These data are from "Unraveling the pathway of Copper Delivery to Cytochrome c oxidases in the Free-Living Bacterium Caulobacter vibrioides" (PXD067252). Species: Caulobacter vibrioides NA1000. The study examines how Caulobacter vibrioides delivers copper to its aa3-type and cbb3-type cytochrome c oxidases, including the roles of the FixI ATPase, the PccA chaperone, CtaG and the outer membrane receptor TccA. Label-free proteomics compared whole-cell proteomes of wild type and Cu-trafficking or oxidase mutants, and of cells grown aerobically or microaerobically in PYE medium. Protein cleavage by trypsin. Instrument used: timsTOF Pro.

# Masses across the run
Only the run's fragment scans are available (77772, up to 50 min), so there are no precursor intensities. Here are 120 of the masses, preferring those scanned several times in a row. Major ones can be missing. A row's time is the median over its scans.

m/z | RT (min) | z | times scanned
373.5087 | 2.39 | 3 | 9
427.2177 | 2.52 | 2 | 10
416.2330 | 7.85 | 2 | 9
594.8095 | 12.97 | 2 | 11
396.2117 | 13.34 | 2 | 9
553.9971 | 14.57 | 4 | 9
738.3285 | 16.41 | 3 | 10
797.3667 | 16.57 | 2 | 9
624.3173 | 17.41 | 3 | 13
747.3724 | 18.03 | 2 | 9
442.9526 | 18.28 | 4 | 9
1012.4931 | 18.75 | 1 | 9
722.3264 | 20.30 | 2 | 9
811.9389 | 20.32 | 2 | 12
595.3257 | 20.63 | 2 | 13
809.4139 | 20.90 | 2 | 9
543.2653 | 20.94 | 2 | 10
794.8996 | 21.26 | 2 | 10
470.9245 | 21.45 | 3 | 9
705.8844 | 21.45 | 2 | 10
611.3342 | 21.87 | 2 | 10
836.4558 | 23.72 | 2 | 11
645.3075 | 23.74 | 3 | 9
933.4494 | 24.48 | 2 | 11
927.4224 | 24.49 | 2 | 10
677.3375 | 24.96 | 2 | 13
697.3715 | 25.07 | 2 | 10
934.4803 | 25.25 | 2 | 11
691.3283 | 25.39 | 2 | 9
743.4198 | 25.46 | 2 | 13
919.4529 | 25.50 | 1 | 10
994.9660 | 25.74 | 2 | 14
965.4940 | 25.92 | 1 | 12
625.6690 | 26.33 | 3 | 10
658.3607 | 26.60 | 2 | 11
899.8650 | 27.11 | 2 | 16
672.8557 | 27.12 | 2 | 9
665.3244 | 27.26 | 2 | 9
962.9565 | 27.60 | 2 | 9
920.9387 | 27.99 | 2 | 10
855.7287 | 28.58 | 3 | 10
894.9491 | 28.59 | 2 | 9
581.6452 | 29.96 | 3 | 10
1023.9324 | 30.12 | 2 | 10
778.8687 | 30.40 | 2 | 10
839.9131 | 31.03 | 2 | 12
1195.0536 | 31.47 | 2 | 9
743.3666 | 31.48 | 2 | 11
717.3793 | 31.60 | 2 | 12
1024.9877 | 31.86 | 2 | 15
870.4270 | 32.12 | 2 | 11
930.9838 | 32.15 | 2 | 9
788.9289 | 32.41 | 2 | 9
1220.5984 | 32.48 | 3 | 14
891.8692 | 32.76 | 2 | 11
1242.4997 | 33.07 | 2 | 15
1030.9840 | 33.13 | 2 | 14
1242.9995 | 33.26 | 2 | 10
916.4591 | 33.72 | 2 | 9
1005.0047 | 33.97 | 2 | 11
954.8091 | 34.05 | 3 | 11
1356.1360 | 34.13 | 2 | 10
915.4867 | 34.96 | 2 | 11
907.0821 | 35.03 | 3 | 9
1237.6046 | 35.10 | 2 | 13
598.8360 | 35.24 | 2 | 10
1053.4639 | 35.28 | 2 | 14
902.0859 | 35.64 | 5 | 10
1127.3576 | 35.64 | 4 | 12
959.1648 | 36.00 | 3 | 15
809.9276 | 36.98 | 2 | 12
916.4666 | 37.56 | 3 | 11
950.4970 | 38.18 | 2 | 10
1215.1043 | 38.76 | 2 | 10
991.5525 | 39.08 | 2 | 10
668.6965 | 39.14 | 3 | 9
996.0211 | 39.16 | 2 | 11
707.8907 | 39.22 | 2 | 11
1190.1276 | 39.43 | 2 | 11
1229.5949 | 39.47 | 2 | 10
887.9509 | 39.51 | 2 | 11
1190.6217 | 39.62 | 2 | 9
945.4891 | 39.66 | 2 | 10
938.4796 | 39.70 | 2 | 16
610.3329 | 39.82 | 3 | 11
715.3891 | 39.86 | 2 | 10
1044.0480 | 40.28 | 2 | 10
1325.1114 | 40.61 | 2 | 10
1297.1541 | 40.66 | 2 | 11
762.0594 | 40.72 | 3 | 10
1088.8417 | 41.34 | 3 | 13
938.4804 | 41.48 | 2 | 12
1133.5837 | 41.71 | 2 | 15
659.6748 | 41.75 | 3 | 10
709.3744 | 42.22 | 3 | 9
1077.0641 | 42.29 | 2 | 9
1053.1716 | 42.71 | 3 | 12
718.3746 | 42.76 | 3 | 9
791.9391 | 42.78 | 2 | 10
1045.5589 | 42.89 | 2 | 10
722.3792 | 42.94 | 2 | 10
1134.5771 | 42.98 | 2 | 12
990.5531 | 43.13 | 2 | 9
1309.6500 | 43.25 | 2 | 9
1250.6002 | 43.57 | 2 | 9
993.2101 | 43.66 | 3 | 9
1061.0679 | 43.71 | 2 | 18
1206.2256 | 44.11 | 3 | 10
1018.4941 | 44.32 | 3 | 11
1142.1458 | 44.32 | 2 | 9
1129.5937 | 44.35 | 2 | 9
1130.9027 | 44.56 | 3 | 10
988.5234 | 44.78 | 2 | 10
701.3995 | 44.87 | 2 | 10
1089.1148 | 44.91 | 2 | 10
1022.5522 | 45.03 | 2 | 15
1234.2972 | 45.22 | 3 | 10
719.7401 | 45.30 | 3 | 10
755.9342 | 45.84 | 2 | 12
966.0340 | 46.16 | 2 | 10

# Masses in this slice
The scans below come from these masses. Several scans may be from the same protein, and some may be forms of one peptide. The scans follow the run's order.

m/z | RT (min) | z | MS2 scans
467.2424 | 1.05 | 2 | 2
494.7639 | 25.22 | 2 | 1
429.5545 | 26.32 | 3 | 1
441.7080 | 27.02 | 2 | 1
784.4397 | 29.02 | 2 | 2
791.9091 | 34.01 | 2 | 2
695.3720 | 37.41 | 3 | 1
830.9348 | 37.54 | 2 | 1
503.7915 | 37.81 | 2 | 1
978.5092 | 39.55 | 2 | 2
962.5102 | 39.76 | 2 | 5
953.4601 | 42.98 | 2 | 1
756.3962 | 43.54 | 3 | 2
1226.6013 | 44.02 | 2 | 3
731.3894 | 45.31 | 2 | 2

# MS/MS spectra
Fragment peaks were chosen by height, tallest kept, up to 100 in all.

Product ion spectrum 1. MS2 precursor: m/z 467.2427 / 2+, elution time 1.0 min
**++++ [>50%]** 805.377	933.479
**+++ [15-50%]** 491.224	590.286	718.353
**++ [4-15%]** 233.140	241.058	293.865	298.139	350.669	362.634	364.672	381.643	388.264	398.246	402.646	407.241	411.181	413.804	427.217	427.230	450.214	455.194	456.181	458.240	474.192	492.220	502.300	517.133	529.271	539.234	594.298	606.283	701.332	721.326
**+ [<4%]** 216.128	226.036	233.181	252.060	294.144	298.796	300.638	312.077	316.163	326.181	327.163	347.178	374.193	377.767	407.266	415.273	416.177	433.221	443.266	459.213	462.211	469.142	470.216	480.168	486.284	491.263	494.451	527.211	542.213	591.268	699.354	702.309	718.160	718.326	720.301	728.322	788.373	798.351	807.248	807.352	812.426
Candidates: {"KSQVGSGDR": 0.99}
Ion assignments: 326.181 is b_3-H2O, 327.163 is b_3-NH3, 350.669 is y_7-H2O²⁺, 443.266 is b_4, 458.240 is parent-H2O²⁺, 474.192 is y_5-NH3, 491.224 is y_5, 590.286 is y_6, 701.332 is y_7-NH3, 718.353 is y_7, 788.373 is y_8-NH3, 805.377 is y_8, 933.479 is parent

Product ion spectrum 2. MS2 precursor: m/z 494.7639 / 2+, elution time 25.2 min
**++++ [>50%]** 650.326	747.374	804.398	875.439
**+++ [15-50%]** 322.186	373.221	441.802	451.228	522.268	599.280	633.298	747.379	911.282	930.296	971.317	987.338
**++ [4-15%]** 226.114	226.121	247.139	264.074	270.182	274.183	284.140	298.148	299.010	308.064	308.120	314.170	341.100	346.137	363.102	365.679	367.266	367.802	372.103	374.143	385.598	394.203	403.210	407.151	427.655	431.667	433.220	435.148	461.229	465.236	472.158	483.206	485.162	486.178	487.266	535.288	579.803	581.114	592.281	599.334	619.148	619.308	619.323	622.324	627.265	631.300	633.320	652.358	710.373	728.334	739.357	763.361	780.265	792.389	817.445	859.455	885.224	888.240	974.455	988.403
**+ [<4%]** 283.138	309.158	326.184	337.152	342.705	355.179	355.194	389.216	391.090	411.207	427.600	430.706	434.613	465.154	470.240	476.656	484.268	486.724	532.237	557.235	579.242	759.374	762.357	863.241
Candidates: {"IAGPQAEFR": 0.99}
Ion assignments: 283.138 is internal GPQ, 322.186 is y_2, 365.679 is y_6-NH3²⁺, 433.220 is y_3-H2O, 451.228 is y_3, 522.268 is y_4, 633.298 is y_5-NH3, 650.326 is y_5, 747.379 is y_6, 804.398 is y_7, 875.439 is y_8

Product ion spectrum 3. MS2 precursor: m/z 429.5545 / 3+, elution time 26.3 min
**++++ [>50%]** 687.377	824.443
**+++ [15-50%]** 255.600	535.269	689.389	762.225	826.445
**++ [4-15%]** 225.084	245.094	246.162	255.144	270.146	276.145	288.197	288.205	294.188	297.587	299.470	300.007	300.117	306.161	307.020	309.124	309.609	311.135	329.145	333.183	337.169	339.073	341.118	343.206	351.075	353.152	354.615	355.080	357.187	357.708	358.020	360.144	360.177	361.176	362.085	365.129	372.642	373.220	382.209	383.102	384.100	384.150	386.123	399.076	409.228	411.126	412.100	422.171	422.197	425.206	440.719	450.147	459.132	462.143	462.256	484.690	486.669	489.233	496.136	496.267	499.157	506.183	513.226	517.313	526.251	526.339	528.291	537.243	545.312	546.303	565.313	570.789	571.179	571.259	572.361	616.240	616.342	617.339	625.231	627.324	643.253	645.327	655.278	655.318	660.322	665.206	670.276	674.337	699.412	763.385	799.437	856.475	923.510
Candidates: {"FDTVHAAQELR": 0.99}
Ion assignments: 245.094 is b_2-H2O, 288.205 is y_2, 311.135 is internal AQE-H2O, 329.145 is internal AQE, 462.256 is y_8²⁺, 545.312 is y_4, 616.342 is y_5, 687.377 is y_6, 824.443 is y_7, 923.510 is y_8

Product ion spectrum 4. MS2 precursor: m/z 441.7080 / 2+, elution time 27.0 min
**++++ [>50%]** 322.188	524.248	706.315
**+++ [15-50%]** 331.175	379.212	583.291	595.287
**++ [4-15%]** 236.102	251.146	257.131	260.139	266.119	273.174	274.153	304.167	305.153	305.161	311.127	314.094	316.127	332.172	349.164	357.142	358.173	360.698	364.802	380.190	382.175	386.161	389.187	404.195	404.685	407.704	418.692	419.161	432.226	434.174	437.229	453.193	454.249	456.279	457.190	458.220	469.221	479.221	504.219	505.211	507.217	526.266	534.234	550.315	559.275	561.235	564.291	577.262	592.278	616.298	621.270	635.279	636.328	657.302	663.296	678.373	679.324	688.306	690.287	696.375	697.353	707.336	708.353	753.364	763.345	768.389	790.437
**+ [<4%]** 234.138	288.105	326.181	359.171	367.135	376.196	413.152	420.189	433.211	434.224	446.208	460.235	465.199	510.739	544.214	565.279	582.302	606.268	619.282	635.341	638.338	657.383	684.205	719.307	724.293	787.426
Candidates: {"GFT[-18.0106]ASDFR": 0.85, "none of these": 0.15}
Ion assignments: 260.139 is a_3, 305.161 is y_2-NH3, 322.188 is y_2, 331.175 is a_4, 357.142 is internal T[-18.0106]ASD, 359.171 is b_4, 389.187 is internal FT[-18.0106]AS, 404.195 is y_7-H2O²⁺, 404.685 is y_7-NH3²⁺, 420.189 is y_3-NH3, 446.208 is b_5, 507.217 is y_4-NH3, 524.248 is y_4, 561.235 is b_6, 577.262 is y_5-H2O, 595.287 is y_5, 690.287 is b_7-H2O

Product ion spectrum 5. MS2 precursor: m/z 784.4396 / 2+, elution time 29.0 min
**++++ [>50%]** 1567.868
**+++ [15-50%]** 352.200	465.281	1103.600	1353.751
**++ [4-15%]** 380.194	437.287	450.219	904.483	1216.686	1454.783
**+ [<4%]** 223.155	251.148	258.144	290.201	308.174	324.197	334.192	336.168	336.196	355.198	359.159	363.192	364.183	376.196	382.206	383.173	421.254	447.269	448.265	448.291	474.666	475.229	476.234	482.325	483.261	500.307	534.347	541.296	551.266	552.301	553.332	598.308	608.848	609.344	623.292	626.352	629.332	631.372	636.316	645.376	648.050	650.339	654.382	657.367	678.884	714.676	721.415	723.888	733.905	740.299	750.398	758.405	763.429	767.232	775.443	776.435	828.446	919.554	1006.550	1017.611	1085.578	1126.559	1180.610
Candidates: {"ITHLPTGVVVTSSEK": 0.99}
Ion assignments: 258.144 is y_2-H2O, 324.197 is a_3, 334.192 is b_3-H2O, 352.200 is b_3, 355.198 is internal PTGV, 363.192 is y_3, 437.287 is a_4, 447.269 is b_4-H2O, 450.219 is y_4, 465.281 is b_4, 500.307 is b_10-H2O²⁺, 551.266 is y_5, 552.301 is y_11²⁺, 608.848 is y_12²⁺, 609.344 is y_12²⁺ isotope, 645.376 is b_6-H2O, 650.339 is y_6, 775.443 is parent-H2O²⁺, 1006.550 is y_10, 1017.611 is b_10, 1085.578 is y_11-H2O, 1103.600 is y_11, 1216.686 is y_12, 1353.751 is y_13, 1454.783 is y_14, 1567.868 is parent

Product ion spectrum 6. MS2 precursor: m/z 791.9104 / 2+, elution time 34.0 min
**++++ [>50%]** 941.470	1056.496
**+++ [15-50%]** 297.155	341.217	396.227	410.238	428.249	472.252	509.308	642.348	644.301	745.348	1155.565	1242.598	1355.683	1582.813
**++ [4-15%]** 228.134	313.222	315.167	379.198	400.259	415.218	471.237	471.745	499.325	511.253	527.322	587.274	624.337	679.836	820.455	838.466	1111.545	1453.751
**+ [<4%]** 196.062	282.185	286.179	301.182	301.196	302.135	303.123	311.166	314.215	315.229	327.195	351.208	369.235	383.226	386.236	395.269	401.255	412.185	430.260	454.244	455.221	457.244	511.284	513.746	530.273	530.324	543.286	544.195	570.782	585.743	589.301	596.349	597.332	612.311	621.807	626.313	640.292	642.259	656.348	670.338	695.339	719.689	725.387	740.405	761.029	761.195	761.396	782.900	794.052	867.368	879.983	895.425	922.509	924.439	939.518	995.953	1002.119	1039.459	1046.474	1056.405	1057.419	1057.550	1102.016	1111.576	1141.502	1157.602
Candidates: {"GAVISVDPVTGDPAER": 0.99}
Ion assignments: 228.134 is b_3, 302.135 is internal SVD, 313.222 is a_4, 341.217 is b_4, 400.259 is a_5, 410.238 is b_5-H2O, 415.218 is internal ISVD, 428.249 is b_5, 454.244 is y_4-H2O, 455.221 is y_4-NH3, 471.237 is y_9²⁺, 472.252 is y_4, 499.325 is a_6, 509.308 is b_6-H2O, 527.322 is b_6, 587.274 is y_5, 621.807 is y_12²⁺, 624.337 is b_7-H2O, 642.348 is b_7, 644.301 is y_6, 745.348 is y_7, 782.900 is parent-H2O²⁺, 820.455 is b_9-H2O, 838.466 is b_9, 924.439 is y_9-NH3, 939.518 is b_10, 941.470 is y_9, 1039.459 is y_10-NH3, 1056.496 is y_10, 1111.576 is b_12, 1155.565 is y_11, 1242.598 is y_12, 1355.683 is y_13, 1582.813 is parent

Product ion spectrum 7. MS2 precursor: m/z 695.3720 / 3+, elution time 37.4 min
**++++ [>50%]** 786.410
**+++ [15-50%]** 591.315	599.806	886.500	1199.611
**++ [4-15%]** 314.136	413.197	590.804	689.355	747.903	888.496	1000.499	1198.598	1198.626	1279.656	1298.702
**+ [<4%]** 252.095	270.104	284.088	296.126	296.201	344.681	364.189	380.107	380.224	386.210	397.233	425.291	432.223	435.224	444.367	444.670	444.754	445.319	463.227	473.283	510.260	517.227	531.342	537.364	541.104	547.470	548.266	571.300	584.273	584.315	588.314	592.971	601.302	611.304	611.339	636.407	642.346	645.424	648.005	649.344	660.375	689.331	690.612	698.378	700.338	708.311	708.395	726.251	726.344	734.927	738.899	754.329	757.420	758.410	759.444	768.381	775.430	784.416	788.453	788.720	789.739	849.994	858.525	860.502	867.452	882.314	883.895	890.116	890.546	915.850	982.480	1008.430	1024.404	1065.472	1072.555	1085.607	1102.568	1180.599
Candidates: {"KFSDIPVVPTDVPTDGQIR": 0.99}
Ion assignments: 296.126 is internal PTD-H2O, 314.136 is internal PTD, 344.681 is b_6²⁺, 473.283 is y_4, 588.314 is y_5, 590.804 is y_11-H2O²⁺, 591.315 is b_5, 599.806 is y_11²⁺, 611.304 is internal PTDVPT, 649.344 is y_12²⁺, 689.355 is y_6, 698.378 is b_13²⁺, 738.899 is y_14-NH3²⁺, 786.410 is y_7, 867.452 is y_8-H2O, 886.500 is b_8, 982.480 is y_9-H2O, 1000.499 is y_9, 1180.599 is y_11-H2O, 1198.598 is y_11, 1199.611 is b_11, 1279.656 is y_12-H2O, 1298.702 is b_12

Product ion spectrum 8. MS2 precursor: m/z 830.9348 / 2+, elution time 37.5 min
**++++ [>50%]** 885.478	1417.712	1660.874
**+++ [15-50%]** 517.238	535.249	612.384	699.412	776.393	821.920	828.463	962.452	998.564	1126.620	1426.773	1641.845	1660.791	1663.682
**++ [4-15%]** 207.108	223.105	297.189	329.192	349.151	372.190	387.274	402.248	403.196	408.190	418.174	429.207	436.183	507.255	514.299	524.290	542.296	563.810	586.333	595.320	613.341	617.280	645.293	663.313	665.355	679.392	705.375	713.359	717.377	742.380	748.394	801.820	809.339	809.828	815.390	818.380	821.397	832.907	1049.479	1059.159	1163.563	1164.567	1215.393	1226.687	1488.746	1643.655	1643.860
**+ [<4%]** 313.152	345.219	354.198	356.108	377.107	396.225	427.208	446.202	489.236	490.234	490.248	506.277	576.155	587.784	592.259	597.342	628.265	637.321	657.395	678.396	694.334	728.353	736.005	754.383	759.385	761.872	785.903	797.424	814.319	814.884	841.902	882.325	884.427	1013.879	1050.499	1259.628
Candidates: {"AYGGSVQLGESPLGGLR": 0.99}
Ion assignments: 345.219 is y_3, 349.151 is b_4, 372.190 is internal GSVQ, 402.248 is y_4, 408.190 is a_5, 418.174 is b_5-H2O, 436.183 is b_5, 507.255 is a_6, 517.238 is b_6-H2O, 535.249 is b_6, 563.810 is y_11²⁺, 612.384 is y_6, 613.341 is y_12²⁺, 645.293 is b_7-H2O, 663.313 is b_7, 699.412 is y_7, 705.375 is y_15-NH3²⁺, 748.394 is a_8, 776.393 is b_8, 815.390 is b_9-H2O, 821.920 is parent-H2O²⁺, 828.463 is y_8, 885.478 is y_9, 962.452 is b_10, 998.564 is y_10, 1049.479 is b_11, 1126.620 is y_11, 1259.628 is b_13, 1426.773 is y_15, 1660.874 is parent
Probable co-eluting peptide: VAAPGVTVFDDGSIPGR (2+, m/z 829.43): 329.192 is y_3, 396.225 is b_5, 586.333 is y_6, 1163.563 is y_11

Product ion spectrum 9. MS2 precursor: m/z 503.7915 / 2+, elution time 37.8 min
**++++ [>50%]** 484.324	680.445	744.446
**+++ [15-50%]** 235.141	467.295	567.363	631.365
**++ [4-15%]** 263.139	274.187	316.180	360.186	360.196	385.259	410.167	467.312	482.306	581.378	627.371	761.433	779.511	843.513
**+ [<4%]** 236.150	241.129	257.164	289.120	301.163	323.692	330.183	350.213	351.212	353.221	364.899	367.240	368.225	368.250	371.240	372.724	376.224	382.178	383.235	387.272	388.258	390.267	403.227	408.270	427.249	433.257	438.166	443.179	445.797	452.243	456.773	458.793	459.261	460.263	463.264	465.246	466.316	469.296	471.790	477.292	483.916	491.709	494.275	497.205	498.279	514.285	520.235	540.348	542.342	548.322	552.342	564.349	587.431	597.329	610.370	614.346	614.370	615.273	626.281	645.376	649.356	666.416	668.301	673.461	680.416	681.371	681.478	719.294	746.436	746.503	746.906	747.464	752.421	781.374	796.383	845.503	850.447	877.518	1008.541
Candidates: {"YVLM[+15.9949]PLRV": 0.99}
Ion assignments: 235.141 is a_2, 257.164 is y_2-NH3, 263.139 is b_2, 274.187 is y_2, 316.180 is y_5²⁺, 360.196 is internal VLM[+15.9949], 372.724 is y_6²⁺, 376.224 is b_3, 387.272 is y_3, 459.261 is b_4-CH4SO, 466.316 is y_4-H2O, 467.295 is y_4-NH3, 471.790 is parent-CH4SO²⁺, 484.324 is y_4, 514.285 is internal M[+15.9949]PLR, 567.363 is y_5-CH4SO, 631.365 is y_5, 680.445 is y_6-CH4SO, 744.446 is y_6, 779.511 is y_7-CH4SO, 843.513 is y_7

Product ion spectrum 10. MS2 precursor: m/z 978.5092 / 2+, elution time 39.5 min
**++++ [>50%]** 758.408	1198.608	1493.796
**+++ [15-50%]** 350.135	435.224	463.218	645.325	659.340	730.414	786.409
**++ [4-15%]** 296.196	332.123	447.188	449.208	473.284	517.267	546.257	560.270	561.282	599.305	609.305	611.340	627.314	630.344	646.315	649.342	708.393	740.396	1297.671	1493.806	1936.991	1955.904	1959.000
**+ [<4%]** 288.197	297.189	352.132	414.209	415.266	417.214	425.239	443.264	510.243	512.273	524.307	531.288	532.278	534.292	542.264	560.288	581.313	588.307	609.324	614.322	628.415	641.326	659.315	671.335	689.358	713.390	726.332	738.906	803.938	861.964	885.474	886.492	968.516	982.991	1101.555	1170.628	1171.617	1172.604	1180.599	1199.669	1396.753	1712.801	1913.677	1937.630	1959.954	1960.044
Against scan 7, this peptide measures about 128.09 Da lighter. The peaks in common include that scan's y_4, y_5, y_6, y_7, y_11 and y_12²⁺. Shifted by that mass: scan 7's b_5 to 463.218 (b_4 here), b_8 to 758.408 (b_7 here).
Candidates: {"FSDIPVVPTDVPTDGQIR": 0.99}
Ion assignments: 296.196 is internal PVV, 332.123 is b_3-H2O, 350.135 is b_3, 425.239 is internal DIPV, 435.224 is a_4, 463.218 is b_4, 473.284 is y_4, 532.278 is a_5, 542.264 is b_5-H2O, 560.270 is b_5, 588.307 is y_5, 609.324 is internal PVVPTD, 641.326 is b_6-H2O, 649.342 is y_12²⁺, 659.340 is b_6, 689.358 is y_6, 730.414 is a_7, 740.396 is b_7-H2O, 758.408 is b_7, 786.409 is y_7, 803.938 is y_15²⁺, 885.474 is y_8, 1101.555 is y_10, 1180.599 is y_11-H2O, 1198.608 is y_11, 1297.671 is y_12, 1396.753 is y_13, 1493.796 is y_14

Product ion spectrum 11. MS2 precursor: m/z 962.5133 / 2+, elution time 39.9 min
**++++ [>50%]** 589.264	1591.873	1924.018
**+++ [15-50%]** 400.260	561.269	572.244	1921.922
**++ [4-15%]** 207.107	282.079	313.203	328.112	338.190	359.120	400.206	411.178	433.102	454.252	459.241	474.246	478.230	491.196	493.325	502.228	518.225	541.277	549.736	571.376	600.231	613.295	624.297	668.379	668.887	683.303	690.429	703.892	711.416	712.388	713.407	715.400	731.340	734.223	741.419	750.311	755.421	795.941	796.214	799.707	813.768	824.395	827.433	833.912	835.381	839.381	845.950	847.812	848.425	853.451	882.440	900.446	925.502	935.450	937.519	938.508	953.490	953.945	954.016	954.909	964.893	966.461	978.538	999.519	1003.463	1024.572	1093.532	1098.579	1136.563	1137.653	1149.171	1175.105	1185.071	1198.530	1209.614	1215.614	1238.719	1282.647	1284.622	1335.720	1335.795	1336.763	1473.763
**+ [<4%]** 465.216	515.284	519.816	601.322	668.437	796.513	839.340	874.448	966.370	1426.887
Candidates: {"FADPASPTLVVDPVDPGVK": 0.99}
Ion assignments: 400.260 is y_4, 454.252 is y_9-H2O²⁺, 502.228 is b_5, 515.284 is y_5, 561.269 is a_6, 589.264 is b_6, 668.379 is y_13²⁺, 668.887 is y_13²⁺ isotope, 711.416 is y_7, 795.941 is y_16²⁺, 853.451 is y_17²⁺, 882.440 is b_9-H2O, 900.446 is b_9, 925.502 is y_9, 953.490 is parent-H2O²⁺, 999.519 is b_10, 1024.572 is y_10, 1098.579 is b_11, 1137.653 is y_11, 1238.719 is y_12, 1924.018 is parent

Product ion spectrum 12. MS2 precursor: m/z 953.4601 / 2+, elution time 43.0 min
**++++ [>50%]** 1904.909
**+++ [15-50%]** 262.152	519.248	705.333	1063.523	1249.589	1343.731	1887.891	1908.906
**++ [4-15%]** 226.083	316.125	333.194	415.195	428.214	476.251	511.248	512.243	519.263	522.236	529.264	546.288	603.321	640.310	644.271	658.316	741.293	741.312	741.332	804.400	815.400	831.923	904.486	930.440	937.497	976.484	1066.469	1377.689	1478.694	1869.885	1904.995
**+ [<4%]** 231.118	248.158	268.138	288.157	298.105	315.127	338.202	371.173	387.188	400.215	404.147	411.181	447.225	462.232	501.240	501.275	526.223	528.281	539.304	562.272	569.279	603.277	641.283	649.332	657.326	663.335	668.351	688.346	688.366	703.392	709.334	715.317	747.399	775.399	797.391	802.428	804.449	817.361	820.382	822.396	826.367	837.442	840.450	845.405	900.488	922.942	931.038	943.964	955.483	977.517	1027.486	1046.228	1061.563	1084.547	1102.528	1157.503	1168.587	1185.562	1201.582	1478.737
Candidates: {"QDALTQWSTAVWGEASR": 0.99}
Ion assignments: 226.083 is b_2-H2O, 262.152 is y_2, 298.105 is b_3-NH3, 315.127 is b_3, 333.194 is y_3, 411.181 is b_4-NH3, 428.214 is b_4, 462.232 is y_4, 501.240 is y_5-H2O, 511.248 is b_5-H2O, 512.243 is b_5-NH3, 519.248 is y_5, 529.264 is b_5, 657.326 is b_6, 705.333 is y_6, 804.400 is y_7, 826.367 is b_7-NH3, 831.923 is y_15²⁺, 930.440 is b_8, 976.484 is y_9, 1063.523 is y_10, 1102.528 is b_10, 1201.582 is b_11, 1249.589 is y_11, 1478.694 is y_13

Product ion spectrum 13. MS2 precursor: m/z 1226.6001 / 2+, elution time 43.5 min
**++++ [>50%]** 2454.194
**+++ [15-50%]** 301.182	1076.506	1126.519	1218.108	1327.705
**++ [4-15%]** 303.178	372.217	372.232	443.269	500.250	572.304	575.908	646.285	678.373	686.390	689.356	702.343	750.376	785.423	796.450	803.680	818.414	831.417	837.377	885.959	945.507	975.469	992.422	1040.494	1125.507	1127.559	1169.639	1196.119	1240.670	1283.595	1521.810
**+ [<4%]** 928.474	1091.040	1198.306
Candidates: {"SLFDSDLM[+15.9949]LSSAQIDQLEAAPGK": 0.90}
Ion assignments: 301.182 is y_3, 372.217 is y_4, 443.269 is y_5, 572.304 is y_6, 885.959 is y_17-NH3²⁺, 928.474 is y_9, 1125.507 is b_10, 1169.639 is y_11, 1218.108 is parent-NH3²⁺, 1240.670 is y_12, 1283.595 is b_12, 1327.705 is y_13

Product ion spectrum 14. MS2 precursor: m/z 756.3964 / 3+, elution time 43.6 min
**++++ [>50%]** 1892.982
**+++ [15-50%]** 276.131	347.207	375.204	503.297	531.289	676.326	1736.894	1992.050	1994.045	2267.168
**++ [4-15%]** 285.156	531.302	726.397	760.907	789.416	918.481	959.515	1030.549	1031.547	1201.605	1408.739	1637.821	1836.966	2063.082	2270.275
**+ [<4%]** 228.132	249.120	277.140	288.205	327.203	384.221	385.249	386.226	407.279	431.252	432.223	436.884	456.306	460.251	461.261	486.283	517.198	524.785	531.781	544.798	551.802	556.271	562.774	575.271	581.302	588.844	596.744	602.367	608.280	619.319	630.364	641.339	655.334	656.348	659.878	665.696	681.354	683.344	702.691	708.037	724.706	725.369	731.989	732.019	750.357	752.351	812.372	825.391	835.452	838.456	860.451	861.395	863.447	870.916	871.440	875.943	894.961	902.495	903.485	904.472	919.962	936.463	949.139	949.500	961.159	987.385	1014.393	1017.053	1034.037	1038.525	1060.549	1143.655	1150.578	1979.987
Candidates: {"FGAVGVVDNAGHLAGLITDGDLR": 0.99}
Ion assignments: 276.131 is b_3, 285.156 is internal GAVG, 288.205 is y_2, 327.203 is internal AVGV, 347.207 is a_4, 375.204 is b_4, 432.223 is b_5, 460.251 is y_4, 503.297 is a_6, 531.289 is b_6, 562.774 is b_12²⁺, 575.271 is y_5, 602.367 is a_7, 619.319 is b_13²⁺, 630.364 is b_7, 676.326 is y_6, 683.344 is b_15²⁺, 789.416 is y_7, 838.456 is b_18-NH3²⁺, 902.495 is y_8, 904.472 is b_19²⁺, 918.481 is y_18²⁺, 959.515 is y_9, 1030.549 is y_10, 1031.547 is y_10 isotope, 1038.525 is b_22-NH3²⁺, 1060.549 is y_22²⁺, 1408.739 is y_14, 1637.821 is y_16, 1736.894 is y_17, 1892.982 is y_19, 1979.987 is b_21, 1992.050 is y_20, 2063.082 is y_21, 2267.168 is parent

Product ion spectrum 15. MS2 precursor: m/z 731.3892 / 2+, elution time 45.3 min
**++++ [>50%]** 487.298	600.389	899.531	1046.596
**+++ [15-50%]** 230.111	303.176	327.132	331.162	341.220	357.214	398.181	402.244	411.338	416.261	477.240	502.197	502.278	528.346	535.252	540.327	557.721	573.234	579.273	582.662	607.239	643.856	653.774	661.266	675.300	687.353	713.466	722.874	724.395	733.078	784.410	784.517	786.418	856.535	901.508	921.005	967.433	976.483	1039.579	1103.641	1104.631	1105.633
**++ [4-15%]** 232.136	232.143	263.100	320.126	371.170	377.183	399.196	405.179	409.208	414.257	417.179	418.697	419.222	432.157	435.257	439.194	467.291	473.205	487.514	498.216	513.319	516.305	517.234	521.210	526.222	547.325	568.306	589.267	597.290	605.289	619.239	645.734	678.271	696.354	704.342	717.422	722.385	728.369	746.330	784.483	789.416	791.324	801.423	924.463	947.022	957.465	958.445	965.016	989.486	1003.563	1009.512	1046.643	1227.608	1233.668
Candidates: {"ASAEGFDALLAIAGR": 0.99}
Ion assignments: 230.111 is b_3, 232.143 is y_2, 303.176 is y_3, 320.126 is internal GFD, 405.179 is internal AEGF, 416.261 is y_4, 487.298 is y_5, 600.389 is y_6, 678.271 is b_7, 687.353 is y_14-NH3²⁺, 713.466 is y_7, 722.385 is parent-H2O²⁺, 722.874 is parent-NH3²⁺, 784.517 is y_8, 899.531 is y_9, 957.465 is b_10-H2O, 1046.596 is y_10, 1103.641 is y_11

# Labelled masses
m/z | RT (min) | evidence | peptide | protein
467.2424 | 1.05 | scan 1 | KSQVGSGDR | prfA
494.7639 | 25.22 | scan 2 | IAGPQAEFR | dnaN
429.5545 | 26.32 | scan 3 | FDTVHAAQELR | flbG
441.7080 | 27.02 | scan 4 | GFT[-18.0106]ASDFR | Arabinose-5-phosphate isomerase (A0A0H3CA79)
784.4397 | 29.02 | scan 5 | ITHLPTGVVVTSSEK | prfA
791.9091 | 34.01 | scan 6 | GAVISVDPVTGDPAER | TonB-dependent receptor (A0A0H3C6R8)
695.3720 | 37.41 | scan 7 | KFSDIPVVPTDVPTDGQIR | Lipoprotein (A0A0H3C6J5)
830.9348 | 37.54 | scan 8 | AYGGSVQLGESPLGGLR | histidine kinase (A0A0H3CAV5)
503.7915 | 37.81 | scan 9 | YVLM[+15.9949]PLRV | dnaN
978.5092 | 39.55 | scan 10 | FSDIPVVPTDVPTDGQIR | Lipoprotein (A0A0H3C6J5)
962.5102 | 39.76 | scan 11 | FADPASPTLVVDPVDPGVK | dnaN
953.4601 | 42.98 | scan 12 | QDALTQWSTAVWGEASR | TonB-dependent receptor (A0A0H3C6R8)
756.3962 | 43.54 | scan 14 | FGAVGVVDNAGHLAGLITDGDLR | Arabinose-5-phosphate isomerase (A0A0H3CA79)
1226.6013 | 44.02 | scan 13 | SLFDSDLM[+15.9949]LSSAQIDQLEAAPGK | histidine kinase (A0A0H3CAV5)
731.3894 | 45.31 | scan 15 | ASAEGFDALLAIAGR | flbG

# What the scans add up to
- Scans 1 and 5: 2 peptides of Peptide chain release factor 1 (prfA, Q9A9V5). These scans cover residues 241-255 and 289-297 of its 356 residues.
- Scans 2, 9 and 11: 3 peptides of Beta sliding clamp (dnaN, B8GXP6). These scans cover residues 337-372 of its 372 residues.
- Scans 3 and 15: 2 peptides of Flagellar hook length determination protein homolog (flbG, O85688). These scans cover residues 23-37 and 497-507 of its 595 residues.
- Scans 4 and 14: 2 peptides of Arabinose-5-phosphate isomerase (CCNA_02346, A0A0H3CA79). These scans cover residues 177-184 and 230-252 of its 318 residues.
- Scans 6 and 12: 2 peptides of TonB-dependent receptor (CCNA_01203, A0A0H3C6R8). These scans cover residues 362-378 and 445-460 of its 660 residues.
- Scans 7 and 10: 2 peptides of Lipoprotein (CCNA_01445, A0A0H3C6J5). These scans cover residues 55-73 of its 146 residues.
- Scans 8 and 13: 2 peptides of histidine kinase (CCNA_02853, A0A0H3CAV5). These scans cover residues 106-128 and 439-455 of its 465 residues.